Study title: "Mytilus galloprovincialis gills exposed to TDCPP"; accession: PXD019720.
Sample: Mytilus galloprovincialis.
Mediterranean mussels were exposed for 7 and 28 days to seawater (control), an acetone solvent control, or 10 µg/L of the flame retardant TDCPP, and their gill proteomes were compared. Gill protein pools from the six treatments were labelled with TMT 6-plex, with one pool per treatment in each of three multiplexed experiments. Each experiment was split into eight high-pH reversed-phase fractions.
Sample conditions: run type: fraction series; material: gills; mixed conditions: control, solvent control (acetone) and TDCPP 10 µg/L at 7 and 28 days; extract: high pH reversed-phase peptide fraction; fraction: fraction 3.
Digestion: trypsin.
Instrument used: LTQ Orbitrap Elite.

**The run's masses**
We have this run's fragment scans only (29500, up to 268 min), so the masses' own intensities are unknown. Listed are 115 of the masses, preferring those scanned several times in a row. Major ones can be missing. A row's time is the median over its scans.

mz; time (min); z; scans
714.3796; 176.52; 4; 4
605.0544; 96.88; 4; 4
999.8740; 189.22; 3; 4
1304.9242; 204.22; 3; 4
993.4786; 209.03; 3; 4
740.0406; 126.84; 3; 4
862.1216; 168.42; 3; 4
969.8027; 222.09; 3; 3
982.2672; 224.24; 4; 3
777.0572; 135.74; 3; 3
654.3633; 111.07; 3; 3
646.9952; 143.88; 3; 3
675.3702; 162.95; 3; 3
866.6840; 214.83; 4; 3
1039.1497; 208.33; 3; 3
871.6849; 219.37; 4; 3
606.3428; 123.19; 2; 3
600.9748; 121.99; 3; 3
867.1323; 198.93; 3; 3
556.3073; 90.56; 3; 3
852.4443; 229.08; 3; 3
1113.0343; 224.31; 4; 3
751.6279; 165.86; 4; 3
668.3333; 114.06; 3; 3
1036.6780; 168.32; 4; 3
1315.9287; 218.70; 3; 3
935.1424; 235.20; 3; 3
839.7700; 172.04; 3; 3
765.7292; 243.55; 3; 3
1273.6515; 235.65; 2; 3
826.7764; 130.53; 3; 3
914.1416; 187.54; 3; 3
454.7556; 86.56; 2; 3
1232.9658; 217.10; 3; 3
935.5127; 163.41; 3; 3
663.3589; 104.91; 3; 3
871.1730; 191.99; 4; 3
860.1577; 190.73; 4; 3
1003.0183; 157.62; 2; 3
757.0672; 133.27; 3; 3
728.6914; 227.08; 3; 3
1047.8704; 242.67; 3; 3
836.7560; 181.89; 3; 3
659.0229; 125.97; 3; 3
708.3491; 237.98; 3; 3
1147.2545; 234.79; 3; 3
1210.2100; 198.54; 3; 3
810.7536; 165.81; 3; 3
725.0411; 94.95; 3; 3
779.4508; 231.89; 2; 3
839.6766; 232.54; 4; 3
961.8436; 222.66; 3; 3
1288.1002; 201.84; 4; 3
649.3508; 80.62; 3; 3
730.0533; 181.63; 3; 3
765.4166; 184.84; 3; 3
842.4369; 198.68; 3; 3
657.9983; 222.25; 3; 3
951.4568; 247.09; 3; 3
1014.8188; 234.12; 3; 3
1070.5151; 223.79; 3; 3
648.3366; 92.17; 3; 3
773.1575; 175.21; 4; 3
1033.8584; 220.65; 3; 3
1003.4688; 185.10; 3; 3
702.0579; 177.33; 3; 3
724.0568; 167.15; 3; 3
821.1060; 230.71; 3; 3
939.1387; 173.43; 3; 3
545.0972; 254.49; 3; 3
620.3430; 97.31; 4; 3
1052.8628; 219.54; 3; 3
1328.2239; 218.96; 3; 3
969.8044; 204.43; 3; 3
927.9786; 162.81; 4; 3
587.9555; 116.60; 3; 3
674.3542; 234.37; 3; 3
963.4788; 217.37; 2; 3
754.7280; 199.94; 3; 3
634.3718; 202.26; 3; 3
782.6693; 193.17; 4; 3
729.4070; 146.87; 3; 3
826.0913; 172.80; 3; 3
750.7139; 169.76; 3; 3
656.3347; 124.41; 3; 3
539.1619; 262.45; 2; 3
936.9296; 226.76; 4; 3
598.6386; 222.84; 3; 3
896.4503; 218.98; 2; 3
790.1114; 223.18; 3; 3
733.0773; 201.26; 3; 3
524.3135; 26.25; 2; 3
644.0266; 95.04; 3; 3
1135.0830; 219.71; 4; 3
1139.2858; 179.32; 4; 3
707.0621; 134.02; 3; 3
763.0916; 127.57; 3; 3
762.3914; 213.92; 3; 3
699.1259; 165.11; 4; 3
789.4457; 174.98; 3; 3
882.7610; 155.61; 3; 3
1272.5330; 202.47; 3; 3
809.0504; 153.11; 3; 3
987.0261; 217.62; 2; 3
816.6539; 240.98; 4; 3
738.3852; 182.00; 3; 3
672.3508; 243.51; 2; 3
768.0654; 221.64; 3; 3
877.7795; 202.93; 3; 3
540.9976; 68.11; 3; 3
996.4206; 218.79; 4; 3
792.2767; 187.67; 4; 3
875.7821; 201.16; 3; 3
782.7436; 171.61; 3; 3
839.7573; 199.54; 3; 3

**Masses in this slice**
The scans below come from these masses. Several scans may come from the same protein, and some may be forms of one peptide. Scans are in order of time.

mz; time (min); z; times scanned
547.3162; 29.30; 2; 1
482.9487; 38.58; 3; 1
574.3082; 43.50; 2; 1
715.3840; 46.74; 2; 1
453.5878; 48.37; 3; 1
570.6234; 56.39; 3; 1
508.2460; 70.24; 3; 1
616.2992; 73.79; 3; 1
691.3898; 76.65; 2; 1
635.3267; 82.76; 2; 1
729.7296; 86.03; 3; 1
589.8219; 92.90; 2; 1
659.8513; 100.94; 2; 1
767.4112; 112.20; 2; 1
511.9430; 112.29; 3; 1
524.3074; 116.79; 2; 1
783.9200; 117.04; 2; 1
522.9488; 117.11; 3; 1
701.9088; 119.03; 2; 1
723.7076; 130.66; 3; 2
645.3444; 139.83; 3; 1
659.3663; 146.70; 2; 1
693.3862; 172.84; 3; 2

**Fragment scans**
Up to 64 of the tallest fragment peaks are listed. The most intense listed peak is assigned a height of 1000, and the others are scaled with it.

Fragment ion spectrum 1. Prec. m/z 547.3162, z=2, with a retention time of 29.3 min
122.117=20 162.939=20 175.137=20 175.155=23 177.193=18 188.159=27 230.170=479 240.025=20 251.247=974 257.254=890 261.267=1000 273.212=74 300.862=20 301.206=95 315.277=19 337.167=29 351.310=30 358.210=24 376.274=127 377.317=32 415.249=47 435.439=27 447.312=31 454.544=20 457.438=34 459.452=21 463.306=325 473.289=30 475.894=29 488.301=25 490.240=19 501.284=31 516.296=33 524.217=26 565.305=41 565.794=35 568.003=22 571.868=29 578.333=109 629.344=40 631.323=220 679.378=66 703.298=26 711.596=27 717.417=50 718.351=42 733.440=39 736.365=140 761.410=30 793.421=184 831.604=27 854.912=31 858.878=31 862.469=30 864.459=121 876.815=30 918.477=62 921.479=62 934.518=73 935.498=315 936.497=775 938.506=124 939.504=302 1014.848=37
Peak assignments: no assignments
Best hit: no peptide assigned

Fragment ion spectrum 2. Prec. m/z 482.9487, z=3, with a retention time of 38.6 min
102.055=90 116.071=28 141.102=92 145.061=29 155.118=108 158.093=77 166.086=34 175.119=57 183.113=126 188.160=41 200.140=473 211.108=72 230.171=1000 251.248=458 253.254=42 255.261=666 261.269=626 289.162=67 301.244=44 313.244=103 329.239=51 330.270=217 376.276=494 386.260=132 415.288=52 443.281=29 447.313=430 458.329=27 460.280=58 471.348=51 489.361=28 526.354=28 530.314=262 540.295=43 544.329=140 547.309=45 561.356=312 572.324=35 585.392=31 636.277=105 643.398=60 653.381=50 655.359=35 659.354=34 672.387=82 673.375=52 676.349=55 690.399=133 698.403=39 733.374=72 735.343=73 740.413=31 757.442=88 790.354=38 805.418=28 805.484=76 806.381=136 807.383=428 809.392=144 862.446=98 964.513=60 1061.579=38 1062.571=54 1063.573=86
Peak assignments:
376.276  y1
447.313  y2
561.356  y3
690.399  y4
805.418  y5
862.446  y6
585.392  b3
757.442  b5
544.329  y3-NH3
672.387  y4-H2O
673.375  y4-NH3
211.108  b2-NH3
740.413  b5-NH3
200.140  a2
530.314  int K[+229.1629]GD
643.398  int LK[+229.1629]GD
659.354  int K[+229.1629]GDE
102.055  imm. E
230.171  tag ion
Best hit: NLK[+229.1629]GDENAK[+229.1629], 95%; alternatively [+229.1629]-ELREENAK[+229.1629], 5%
Another sequence also explains some of the peaks.

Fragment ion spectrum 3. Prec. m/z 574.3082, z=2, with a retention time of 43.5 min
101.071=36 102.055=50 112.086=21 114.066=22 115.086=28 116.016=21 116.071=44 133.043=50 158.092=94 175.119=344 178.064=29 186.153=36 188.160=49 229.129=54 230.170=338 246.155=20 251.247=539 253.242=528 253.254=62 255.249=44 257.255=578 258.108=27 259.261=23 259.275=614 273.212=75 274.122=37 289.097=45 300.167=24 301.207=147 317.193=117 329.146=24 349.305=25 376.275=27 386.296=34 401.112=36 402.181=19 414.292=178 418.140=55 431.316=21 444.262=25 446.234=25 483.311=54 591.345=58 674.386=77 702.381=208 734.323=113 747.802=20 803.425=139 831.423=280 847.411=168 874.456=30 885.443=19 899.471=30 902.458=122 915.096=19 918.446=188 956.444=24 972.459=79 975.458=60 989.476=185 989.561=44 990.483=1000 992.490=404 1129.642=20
Peak assignments:
175.119  y1
246.155  y2
317.193  y3
446.234  y4
734.323  y6
847.411  y7
301.207  b1
414.292  b2
702.381  b4
831.423  b5
902.458  b6
158.092  y1-NH3
229.129  y2-NH3
300.167  y3-NH3
273.212  a1
386.296  a2
674.386  a4
803.425  a5
329.146  int QEA
402.181  int LC[+57.0215]Q
418.140  int C[+57.0215]QE
101.071  imm. Q
102.055  imm. E
112.086  imm. R-NH3
133.043  imm. C(cam)
230.170  tag ion
Best hit: [+229.1629]-ALC[+57.0215]QEAAR, 99%

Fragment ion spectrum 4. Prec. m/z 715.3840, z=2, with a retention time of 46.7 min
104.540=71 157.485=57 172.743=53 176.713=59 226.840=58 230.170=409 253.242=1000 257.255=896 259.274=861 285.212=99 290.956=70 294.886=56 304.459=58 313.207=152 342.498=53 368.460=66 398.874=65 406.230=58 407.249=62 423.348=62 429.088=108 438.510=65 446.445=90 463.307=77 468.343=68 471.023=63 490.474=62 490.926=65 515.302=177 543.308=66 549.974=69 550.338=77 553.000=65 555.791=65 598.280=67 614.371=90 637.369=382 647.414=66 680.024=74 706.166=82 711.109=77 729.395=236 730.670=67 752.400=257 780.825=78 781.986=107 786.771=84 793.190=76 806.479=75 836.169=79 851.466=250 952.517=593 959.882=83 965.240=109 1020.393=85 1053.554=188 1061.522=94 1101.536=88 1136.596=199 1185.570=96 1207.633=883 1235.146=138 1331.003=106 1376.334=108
Peak assignments:
463.307  y2
550.338  y3
637.369  y4
752.400  y5
851.466  y6
952.517  y7
1053.554  y8
515.302  b3-CH4SO
614.371  b4-CH4SO
729.395  b5-CH4SO
230.170  tag ion
Best hit: [+229.1629]-M[+15.9949]TTVDSSSK[+229.1629], 99%

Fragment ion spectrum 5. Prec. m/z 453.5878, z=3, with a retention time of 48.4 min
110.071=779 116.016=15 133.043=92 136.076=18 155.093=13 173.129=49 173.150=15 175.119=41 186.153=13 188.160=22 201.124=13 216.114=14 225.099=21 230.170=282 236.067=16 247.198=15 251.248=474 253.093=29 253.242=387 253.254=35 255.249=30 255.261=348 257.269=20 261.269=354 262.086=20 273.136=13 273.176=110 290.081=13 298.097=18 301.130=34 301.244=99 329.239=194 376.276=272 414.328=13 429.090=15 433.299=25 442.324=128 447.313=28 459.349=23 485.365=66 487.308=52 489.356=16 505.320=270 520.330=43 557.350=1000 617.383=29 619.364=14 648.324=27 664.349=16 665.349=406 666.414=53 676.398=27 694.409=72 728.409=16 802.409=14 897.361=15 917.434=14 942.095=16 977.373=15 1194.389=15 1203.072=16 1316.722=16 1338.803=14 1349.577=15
Peak assignments:
376.276  y1
505.320  y2
665.349  y3
802.409  y4
917.434  y5
329.239  b1
442.324  b2
557.350  b3
694.409  b4
487.308  y2-H2O
648.324  y3-NH3
676.398  b4-H2O
301.244  a1
414.328  a2
666.414  a4
225.099  int DH-CO
253.093  int DH
262.086  int C[+57.0215]E-CO
290.081  int C[+57.0215]E
298.097  int HC[+57.0215]
110.071  imm. H
133.043  imm. C(cam)
230.170  tag ion
Best hit: [+229.1629]-VIDHC[+57.0215]EK[+229.1629], 99%

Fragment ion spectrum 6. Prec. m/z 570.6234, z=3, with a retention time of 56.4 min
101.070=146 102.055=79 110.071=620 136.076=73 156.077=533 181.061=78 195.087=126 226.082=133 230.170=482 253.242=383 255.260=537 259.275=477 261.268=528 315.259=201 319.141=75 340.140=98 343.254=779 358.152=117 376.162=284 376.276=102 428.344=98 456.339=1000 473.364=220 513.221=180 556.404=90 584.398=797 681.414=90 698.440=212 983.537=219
Peak assignments:
156.077  y1
319.141  y2
376.162  y3
513.221  y4
343.254  b1
456.339  b2
584.398  b3
698.440  b4
358.152  y3-H2O
681.414  b4-NH3
315.259  a1
428.344  a2
556.404  a3
195.087  int HG
101.070  imm. Q
102.055  imm. E
110.071  imm. H
136.076  imm. Y
230.170  tag ion
Best hit: [+229.1629]-LLQNQNEQHGYH, 99%

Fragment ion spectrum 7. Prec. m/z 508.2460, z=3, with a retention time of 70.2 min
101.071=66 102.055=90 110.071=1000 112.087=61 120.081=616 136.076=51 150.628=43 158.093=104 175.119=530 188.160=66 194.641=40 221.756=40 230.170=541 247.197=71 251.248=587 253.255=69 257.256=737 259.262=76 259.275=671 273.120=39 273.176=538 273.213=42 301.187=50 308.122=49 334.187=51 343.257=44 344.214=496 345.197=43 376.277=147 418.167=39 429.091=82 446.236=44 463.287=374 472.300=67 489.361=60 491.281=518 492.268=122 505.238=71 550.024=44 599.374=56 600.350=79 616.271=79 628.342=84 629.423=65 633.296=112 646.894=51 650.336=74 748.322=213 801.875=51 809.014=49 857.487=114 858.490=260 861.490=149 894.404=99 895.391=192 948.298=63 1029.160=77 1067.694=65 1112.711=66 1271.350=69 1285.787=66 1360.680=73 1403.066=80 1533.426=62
Peak assignments:
175.119  y1
505.238  y4
633.296  y5
748.322  y6
895.391  y7
344.214  b1
491.281  b2
628.342  b3
158.093  y1-NH3
273.120  y2-NH3
616.271  y5-NH3
463.287  a2
600.350  a3
101.071  imm. Q
110.071  imm. H
112.087  imm. R-NH3
120.081  imm. F
230.170  tag ion
Best hit: [+229.1629]-NFHFDQTNDR, 99%

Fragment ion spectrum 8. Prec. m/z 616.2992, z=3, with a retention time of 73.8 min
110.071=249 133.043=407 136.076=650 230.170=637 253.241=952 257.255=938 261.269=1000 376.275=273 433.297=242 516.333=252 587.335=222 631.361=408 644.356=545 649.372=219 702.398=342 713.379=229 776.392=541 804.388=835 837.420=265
Peak assignments:
376.275  y1
433.297  y2
649.372  y4
587.335  b4
644.356  b5
804.388  b6
516.333  y3-H2O
631.361  y4-H2O
702.398  y5-H2O
776.392  a6
133.043  imm. C(cam)
136.076  imm. Y
230.170  tag ion
Best hit: [+229.1629]-VNSGGC[+57.0215]YC[+57.0215]ADTGK[+229.1629], 99%

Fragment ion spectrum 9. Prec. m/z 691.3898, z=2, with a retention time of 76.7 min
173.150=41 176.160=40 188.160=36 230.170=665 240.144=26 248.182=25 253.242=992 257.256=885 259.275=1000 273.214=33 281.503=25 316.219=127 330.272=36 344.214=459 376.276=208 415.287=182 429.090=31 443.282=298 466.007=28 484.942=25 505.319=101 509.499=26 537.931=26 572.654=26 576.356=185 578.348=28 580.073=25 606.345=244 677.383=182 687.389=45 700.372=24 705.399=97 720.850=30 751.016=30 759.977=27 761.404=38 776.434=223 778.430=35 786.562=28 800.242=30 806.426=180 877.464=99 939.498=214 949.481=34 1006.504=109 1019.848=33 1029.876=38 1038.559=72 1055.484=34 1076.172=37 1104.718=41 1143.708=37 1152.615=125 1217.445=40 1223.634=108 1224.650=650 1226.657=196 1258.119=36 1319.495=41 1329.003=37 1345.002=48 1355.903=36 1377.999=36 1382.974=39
Peak assignments:
376.276  y1
505.319  y2
576.356  y3
705.399  y4
776.434  y5
939.498  y6
1038.559  y7
344.214  b1
443.282  b2
606.345  b3
677.383  b4
806.426  b5
877.464  b6
1006.504  b7
687.389  y4-H2O
316.219  a1
415.287  a2
578.348  a3
778.430  a5
230.170  tag ion
Best hit: [+229.1629]-NVYAEAEK[+229.1629], 99%

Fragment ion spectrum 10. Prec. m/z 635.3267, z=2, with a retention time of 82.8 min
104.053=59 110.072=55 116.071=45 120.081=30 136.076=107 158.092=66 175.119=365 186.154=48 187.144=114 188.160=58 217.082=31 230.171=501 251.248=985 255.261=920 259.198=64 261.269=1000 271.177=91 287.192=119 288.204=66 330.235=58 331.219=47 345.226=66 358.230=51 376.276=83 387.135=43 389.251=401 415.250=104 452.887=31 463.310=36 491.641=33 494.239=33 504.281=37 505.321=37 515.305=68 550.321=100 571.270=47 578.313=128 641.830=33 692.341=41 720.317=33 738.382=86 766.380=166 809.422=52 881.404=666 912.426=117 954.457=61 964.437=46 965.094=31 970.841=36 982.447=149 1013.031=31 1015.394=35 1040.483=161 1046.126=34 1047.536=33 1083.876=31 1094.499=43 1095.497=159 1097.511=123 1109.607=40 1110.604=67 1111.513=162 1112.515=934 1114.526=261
Peak assignments:
175.119  y1
288.204  y2
389.251  y3
504.281  y4
692.341  y6
912.426  y8
287.192  b1
358.230  b2
415.250  b3
578.313  b4
766.380  b6
881.404  b7
982.447  b8
158.092  y1-NH3
271.177  y2-NH3
964.437  b8-H2O
259.198  a1
330.235  a2
550.321  a4
738.382  a6
954.457  a8
104.053  imm. M
136.076  imm. Y
230.171  tag ion
Best hit: [+229.1629]-GAGYGMDTIR, 99%

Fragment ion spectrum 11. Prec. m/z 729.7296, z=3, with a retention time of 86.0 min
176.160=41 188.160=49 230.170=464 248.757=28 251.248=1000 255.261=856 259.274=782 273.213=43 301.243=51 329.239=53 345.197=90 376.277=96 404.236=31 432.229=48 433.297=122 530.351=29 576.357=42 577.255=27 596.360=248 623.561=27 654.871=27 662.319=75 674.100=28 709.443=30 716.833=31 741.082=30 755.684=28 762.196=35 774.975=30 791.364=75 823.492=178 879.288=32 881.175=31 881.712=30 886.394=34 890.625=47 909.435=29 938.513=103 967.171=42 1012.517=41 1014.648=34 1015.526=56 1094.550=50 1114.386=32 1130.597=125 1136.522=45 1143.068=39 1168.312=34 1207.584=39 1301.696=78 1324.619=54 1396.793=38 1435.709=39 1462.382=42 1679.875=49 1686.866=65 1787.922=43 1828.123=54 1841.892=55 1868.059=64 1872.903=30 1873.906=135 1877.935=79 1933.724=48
Peak assignments:
376.277  y1
433.297  y2
596.360  y3
709.443  y4
823.492  y5
938.513  y6
345.197  b1
432.229  b2
662.319  b4
791.364  b5
404.236  a2
230.170  tag ion
Best hit: [+229.1629]-DSTEETK[+229.1629]DNIYGK[+229.1629], 99%

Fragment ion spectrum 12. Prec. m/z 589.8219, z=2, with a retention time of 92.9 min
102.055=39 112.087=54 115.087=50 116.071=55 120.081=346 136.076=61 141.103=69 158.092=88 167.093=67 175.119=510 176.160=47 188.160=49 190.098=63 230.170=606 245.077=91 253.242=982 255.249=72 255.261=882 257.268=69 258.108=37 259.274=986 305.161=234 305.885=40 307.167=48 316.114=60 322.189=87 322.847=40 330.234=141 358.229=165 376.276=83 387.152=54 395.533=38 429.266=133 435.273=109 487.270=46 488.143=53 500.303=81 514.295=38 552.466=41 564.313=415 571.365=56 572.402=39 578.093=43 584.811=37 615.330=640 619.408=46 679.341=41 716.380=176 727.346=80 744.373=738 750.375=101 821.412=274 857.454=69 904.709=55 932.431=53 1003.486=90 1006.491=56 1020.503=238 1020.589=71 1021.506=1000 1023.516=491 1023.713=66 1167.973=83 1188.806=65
Peak assignments:
175.119  y1
322.189  y2
435.273  y3
564.313  y4
679.341  y5
750.375  y6
821.412  y7
358.229  b1
429.266  b2
500.303  b3
615.330  b4
744.373  b5
857.454  b6
158.092  y1-NH3
305.161  y2-NH3
727.346  b5-NH3
330.234  a1
716.380  a5
258.108  int AAD
316.114  int ADE
387.152  int AADE
102.055  imm. E
112.087  imm. R-NH3
120.081  imm. F
230.170  tag ion
Best hit: [+229.1629]-QAADEIFR, 99%

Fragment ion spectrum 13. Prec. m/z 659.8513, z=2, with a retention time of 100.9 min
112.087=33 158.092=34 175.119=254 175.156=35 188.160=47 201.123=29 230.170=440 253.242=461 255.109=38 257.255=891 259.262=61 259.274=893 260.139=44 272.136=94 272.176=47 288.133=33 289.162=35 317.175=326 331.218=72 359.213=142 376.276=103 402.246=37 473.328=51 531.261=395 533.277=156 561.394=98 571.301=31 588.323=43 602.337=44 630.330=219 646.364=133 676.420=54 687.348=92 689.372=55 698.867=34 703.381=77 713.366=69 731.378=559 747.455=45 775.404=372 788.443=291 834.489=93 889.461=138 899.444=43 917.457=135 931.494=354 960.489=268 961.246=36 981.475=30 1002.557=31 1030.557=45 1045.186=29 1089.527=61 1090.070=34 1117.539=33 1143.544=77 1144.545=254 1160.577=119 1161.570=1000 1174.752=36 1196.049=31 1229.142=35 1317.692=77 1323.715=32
Peak assignments:
175.119  y1
289.162  y2
402.246  y3
588.323  y4
689.372  y5
788.443  y6
960.489  y8
359.213  b1
531.261  b3
630.330  b4
731.378  b5
917.457  b6
158.092  y1-NH3
272.136  y2-NH3
571.301  y4-NH3
713.366  b5-H2O
899.444  b6-H2O
331.218  a1
602.337  a4
703.381  a5
889.461  a6
112.087  imm. R-NH3
230.170  tag ion
Best hit: [+229.1629]-EGDVTWINR, 99%

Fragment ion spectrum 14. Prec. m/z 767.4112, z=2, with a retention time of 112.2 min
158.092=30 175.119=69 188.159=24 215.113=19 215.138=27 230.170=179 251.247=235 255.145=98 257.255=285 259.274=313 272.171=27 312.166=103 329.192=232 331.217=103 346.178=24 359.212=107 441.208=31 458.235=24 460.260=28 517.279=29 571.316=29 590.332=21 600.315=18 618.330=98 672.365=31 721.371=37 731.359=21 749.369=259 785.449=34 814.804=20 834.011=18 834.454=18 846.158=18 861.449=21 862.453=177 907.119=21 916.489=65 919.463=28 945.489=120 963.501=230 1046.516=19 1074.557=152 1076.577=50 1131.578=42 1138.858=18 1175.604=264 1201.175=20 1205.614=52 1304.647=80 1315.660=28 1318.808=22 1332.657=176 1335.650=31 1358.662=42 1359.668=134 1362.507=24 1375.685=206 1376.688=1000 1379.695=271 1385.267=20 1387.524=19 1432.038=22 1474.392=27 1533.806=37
Peak assignments:
175.119  y1
272.171  y2
329.192  y3
458.235  y4
571.316  y5
672.365  y6
785.449  y7
916.489  y8
1074.557  y10
1175.604  y11
359.212  b1
460.260  b2
517.279  b3
618.330  b4
749.369  b5
862.453  b6
963.501  b7
1076.577  b8
158.092  y1-NH3
255.145  y2-NH3
312.166  y3-NH3
441.208  y4-NH3
600.315  b4-H2O
731.359  b5-H2O
945.489  b7-H2O
331.217  a1
590.332  a4
721.371  a5
834.454  a6
1533.806  precursor
215.138  int LT
346.178  int TML
230.170  tag ion
Best hit: [+229.1629]-ETGTMLTIEGPR, 99%

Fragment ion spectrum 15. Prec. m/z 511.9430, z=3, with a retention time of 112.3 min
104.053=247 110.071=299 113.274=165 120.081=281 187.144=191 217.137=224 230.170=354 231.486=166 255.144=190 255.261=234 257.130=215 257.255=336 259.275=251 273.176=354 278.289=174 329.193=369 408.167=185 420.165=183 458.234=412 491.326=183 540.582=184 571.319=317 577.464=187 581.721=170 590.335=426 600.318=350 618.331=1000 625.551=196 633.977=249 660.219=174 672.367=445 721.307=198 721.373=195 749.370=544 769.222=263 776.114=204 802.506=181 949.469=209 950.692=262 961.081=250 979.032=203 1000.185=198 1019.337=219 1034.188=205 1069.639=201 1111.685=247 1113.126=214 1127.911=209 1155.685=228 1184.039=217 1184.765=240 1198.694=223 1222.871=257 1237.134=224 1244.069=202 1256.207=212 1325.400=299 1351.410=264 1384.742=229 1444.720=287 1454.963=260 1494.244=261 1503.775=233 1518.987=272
The same neutral mass as scan 14, at another charge and at about the same time. Shared peaks include scan 14's b4, b5, y3, y4, y5 and y6.
Peak assignments:
329.193  y3
458.234  y4
571.319  y5
672.367  y6
618.331  b4
749.370  b5
255.144  y2-NH3
600.318  b4-H2O
590.335  a4
721.373  a5
104.053  imm. M
230.170  tag ion
Best hit: [+229.1629]-ETGTMLTIEGPR, 99%

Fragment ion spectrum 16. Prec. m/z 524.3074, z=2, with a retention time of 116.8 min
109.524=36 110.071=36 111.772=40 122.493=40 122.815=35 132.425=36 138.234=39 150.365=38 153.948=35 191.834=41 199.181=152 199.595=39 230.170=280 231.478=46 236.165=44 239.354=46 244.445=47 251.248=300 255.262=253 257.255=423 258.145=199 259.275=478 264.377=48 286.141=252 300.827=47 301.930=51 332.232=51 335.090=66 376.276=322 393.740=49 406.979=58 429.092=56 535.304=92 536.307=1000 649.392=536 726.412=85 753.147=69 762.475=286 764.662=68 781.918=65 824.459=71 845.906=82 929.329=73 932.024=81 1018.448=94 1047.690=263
Peak assignments: no assignments
Best hit: unknown

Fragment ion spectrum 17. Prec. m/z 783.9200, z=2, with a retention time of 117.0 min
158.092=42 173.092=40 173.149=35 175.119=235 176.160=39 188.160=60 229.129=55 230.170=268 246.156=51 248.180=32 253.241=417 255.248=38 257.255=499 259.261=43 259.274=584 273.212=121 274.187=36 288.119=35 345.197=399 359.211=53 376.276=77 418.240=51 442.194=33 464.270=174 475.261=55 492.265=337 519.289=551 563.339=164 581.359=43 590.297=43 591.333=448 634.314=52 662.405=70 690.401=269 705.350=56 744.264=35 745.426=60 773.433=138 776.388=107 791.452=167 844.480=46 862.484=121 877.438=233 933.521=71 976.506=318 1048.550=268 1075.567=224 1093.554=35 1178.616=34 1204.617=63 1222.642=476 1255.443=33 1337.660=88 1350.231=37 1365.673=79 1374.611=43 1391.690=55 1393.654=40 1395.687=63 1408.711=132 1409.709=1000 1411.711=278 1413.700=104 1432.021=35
Peak assignments:
175.119  y1
246.156  y2
418.240  y4
519.289  y5
634.314  y6
705.350  y7
776.388  y8
877.438  y9
976.506  y10
1075.567  y11
1222.642  y12
345.197  b1
492.265  b2
591.333  b3
690.401  b4
791.452  b5
862.484  b6
933.521  b7
1048.550  b8
158.092  y1-NH3
229.129  y2-NH3
773.433  b5-H2O
844.480  b6-H2O
464.270  a2
563.339  a3
662.405  a4
173.092  int TA
288.119  int ADT
230.170  tag ion
Best hit: [+229.1629]-DFVVTAADTATAR, 99%

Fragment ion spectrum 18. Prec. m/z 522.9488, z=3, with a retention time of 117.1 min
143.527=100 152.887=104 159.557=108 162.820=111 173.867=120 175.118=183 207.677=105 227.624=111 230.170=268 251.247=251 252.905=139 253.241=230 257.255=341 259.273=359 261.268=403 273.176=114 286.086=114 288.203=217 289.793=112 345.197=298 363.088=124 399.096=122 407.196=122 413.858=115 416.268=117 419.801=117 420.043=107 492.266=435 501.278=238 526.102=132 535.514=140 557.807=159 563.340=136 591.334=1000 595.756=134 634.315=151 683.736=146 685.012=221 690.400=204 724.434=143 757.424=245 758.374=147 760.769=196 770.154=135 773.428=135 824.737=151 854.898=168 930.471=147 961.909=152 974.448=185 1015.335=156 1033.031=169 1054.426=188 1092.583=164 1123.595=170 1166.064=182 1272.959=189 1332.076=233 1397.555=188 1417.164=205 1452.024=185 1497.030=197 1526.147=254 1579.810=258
Same neutral mass as scan 17, in a different charge state and at about the same time. The peaks in common include scan 17's b1, b2, b3, b4, y1 and y6.
Peak assignments:
175.118  y1
634.315  y6
345.197  b1
492.266  b2
591.334  b3
690.400  b4
501.278  y5-H2O
758.374  y8-H2O
563.340  a3
230.170  tag ion
Best hit: [+229.1629]-DFVVTAADTATAR, 98%

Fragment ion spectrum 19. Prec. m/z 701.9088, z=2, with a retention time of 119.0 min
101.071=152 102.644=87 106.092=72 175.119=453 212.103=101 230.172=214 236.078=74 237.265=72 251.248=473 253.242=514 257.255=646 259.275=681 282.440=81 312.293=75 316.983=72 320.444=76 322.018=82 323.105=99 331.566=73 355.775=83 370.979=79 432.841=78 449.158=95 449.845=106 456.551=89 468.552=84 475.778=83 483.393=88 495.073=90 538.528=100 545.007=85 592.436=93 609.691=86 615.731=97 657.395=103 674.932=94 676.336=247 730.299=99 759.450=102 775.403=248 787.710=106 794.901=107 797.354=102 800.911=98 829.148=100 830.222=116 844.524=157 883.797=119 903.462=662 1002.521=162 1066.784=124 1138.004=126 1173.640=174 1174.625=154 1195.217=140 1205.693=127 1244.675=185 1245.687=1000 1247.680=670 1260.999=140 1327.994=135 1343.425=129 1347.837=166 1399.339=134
Peak assignments:
175.119  y1
676.336  b4
775.403  b5
903.462  b6
1002.521  b7
101.071  imm. Q
230.172  tag ion
Best hit: [+229.1629]-SEETVQVLLR, 98%

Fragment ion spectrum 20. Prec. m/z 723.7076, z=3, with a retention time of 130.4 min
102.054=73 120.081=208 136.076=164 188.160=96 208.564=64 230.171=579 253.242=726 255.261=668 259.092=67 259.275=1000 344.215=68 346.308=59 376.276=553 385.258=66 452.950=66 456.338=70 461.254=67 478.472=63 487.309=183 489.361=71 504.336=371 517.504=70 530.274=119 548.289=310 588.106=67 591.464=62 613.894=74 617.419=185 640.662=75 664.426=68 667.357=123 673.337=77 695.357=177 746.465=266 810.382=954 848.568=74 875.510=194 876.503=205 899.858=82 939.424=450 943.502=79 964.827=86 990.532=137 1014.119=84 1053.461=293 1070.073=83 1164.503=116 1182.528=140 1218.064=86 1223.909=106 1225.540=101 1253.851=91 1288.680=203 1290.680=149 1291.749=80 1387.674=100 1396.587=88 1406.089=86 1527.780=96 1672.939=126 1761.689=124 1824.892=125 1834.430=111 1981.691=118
Peak assignments:
376.276  y1
504.336  y2
617.419  y3
746.465  y4
875.510  y5
461.254  b3
548.289  b4
695.357  b5
810.382  b6
939.424  b7
1053.461  b8
487.309  y2-NH3
530.274  b4-H2O
1164.503  b9-NH3
102.054  imm. E
120.081  imm. F
230.171  tag ion
Best hit: [+229.1629]-SSGSFDENQLEELQK[+229.1629], 99%

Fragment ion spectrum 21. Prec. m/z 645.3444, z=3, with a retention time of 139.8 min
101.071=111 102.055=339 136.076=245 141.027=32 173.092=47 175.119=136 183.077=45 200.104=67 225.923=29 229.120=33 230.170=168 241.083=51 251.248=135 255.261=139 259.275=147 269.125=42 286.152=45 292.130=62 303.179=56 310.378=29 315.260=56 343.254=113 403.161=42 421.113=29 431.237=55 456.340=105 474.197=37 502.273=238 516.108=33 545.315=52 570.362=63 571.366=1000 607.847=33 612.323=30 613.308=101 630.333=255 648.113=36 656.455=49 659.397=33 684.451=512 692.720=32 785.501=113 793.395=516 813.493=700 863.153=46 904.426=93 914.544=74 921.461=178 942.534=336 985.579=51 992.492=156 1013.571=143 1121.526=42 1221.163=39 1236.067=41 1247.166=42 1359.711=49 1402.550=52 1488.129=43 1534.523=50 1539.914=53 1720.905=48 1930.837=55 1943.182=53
Peak assignments:
175.119  y1
303.179  y2
431.237  y3
502.273  y4
630.333  y5
793.395  y6
921.461  y7
992.492  y8
1121.526  y9
343.254  b1
456.340  b2
571.366  b3
684.451  b4
813.493  b5
942.534  b6
1013.571  b7
286.152  y2-NH3
613.308  y5-NH3
904.426  y7-NH3
315.260  a1
656.455  a4
785.501  a5
914.544  a6
985.579  a7
200.104  int AQ
229.120  int ID
292.130  int QY
101.071  imm. Q
102.055  imm. E
136.076  imm. Y
230.170  tag ion
Best hit: [+229.1629]-LIDLEEAQYQAQQR, 99%

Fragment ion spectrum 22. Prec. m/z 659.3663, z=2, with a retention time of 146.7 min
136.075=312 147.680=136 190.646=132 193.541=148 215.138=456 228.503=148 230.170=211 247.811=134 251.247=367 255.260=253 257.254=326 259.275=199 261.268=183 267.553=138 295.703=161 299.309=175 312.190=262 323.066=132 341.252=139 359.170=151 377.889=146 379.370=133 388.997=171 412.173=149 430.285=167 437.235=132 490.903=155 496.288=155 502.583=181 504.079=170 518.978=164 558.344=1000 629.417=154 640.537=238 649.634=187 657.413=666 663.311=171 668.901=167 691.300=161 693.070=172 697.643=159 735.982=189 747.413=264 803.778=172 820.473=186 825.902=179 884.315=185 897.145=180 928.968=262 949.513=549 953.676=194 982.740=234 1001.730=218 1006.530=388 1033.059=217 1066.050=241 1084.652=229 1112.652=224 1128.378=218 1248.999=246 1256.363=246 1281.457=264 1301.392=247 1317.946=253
Peak assignments:
215.138  y2
312.190  y3
430.285  b2
558.344  b3
657.413  b4
820.473  b5
949.513  b6
1006.530  b7
629.417  a4
136.075  imm. Y
230.170  tag ion
Best hit: [+229.1629]-SIQVYEGPPV, 99%

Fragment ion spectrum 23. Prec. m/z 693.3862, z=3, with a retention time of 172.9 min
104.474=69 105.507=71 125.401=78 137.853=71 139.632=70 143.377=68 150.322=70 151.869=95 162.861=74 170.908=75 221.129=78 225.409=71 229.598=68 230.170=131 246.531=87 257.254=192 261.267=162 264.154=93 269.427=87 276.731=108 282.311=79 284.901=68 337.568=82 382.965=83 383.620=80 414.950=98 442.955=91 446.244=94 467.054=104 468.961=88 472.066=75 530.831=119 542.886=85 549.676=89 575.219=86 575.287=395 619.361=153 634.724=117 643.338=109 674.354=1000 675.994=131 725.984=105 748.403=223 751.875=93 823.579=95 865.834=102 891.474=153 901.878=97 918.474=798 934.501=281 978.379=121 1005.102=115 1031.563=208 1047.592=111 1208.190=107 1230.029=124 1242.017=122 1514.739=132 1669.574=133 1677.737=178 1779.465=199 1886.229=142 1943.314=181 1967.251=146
Peak assignments:
619.361  y3
748.403  y4
934.501  y6
1047.592  y7
446.244  b2
575.287  b3
674.354  b4
918.474  b6
1031.563  b7
230.170  tag ion
Best hit: [+229.1629]-DTEVPFIISVENEK[+229.1629], 99%

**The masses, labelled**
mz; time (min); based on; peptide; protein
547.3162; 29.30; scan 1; unassigned; -
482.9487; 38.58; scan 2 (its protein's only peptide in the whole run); NLK[+229.1629]GDENAK[+229.1629]; Uncharacterized protein (A0A8B6D6S3) (rests on one peptide)
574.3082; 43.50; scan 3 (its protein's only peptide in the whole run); [+229.1629]-ALC[+57.0215]QEAAR; Hydrocephalus-inducing protein (A0A8B6ER63) (rests on one peptide)
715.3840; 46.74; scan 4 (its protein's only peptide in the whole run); [+229.1629]-M[+15.9949]TTVDSSSK[+229.1629]; Uncharacterized protein (A0A8B6C387) (rests on one peptide)
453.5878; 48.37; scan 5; [+229.1629]-VIDHC[+57.0215]EK[+229.1629]; Trichohyalin-plectin-homology domain-containing protein (A0A8B6CA14)
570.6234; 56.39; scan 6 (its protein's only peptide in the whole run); [+229.1629]-LLQNQNEQHGYH; Uncharacterized protein (A0A8B6H7L9) (rests on one peptide)
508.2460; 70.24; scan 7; [+229.1629]-NFHFDQTNDR; Trichohyalin-plectin-homology domain-containing protein (A0A8B6CA14)
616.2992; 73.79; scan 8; [+229.1629]-VNSGGC[+57.0215]YC[+57.0215]ADTGK[+229.1629]; C1q domain-containing protein (A0A8B6BRR3)
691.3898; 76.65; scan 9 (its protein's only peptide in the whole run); [+229.1629]-NVYAEAEK[+229.1629]; Proteasome subunit alpha type (A0A8B6CYK1) (rests on one peptide)
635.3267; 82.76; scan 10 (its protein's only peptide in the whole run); [+229.1629]-GAGYGMDTIR; 2-oxoisovalerate dehydrogenase subunit alpha (A0A8B6FVV4) (rests on one peptide)
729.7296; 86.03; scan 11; [+229.1629]-DSTEETK[+229.1629]DNIYGK[+229.1629]; Trichohyalin-plectin-homology domain-containing protein (A0A8B6CA14)
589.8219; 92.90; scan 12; [+229.1629]-QAADEIFR; Trichohyalin-plectin-homology domain-containing protein (A0A8B6CA14)
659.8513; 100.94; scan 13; [+229.1629]-EGDVTWINR; Cysteine dioxygenase (A0A8B6HPZ2)
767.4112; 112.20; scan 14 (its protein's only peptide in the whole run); [+229.1629]-ETGTMLTIEGPR; S-methyl-5'-thioadenosine phosphorylase (A0A8B6EJH7) (rests on one peptide)
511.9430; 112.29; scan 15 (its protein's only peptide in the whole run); [+229.1629]-ETGTMLTIEGPR; S-methyl-5'-thioadenosine phosphorylase (A0A8B6EJH7) (rests on one peptide)
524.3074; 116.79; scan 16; unassigned; -
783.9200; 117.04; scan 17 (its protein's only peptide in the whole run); [+229.1629]-DFVVTAADTATAR; Proteasome subunit beta (A0A8B6CK07) (rests on one peptide)
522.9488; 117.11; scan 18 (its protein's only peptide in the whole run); [+229.1629]-DFVVTAADTATAR; Proteasome subunit beta (A0A8B6CK07) (rests on one peptide)
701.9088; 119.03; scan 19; [+229.1629]-SEETVQVLLR; Serine/threonine-protein phosphatase 6 regulatory ankyrin repeat subunit A (A0A8B6F7G8)
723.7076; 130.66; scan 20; [+229.1629]-SSGSFDENQLEELQK[+229.1629]; E1 ubiquitin-activating enzyme (A0A8B6GA99)
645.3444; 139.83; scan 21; [+229.1629]-LIDLEEAQYQAQQR; Trichohyalin-plectin-homology domain-containing protein (A0A8B6CA14)
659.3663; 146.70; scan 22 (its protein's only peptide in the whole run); [+229.1629]-SIQVYEGPPV; WD repeat-containing protein 61 (A0A8B6GS64) (rests on one peptide)
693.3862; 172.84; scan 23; [+229.1629]-DTEVPFIISVENEK[+229.1629]; Cysteine dioxygenase (A0A8B6HPZ2)

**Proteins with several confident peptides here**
- Scans 5, 7, 11, 12 and 21: 5 peptides of Trichohyalin-plectin-homology domain-containing protein (MGAL_10B032297, A0A8B6CA14). These scans cover residues 112-125, 402-409, 428-437, 473-479 and 529-541 of its 552 residues.
- Scans 13 and 23: 2 peptides of Cysteine dioxygenase (MGAL_10B022145, A0A8B6HPZ2). These scans cover residues 45-58 and 350-358 of its 429 residues.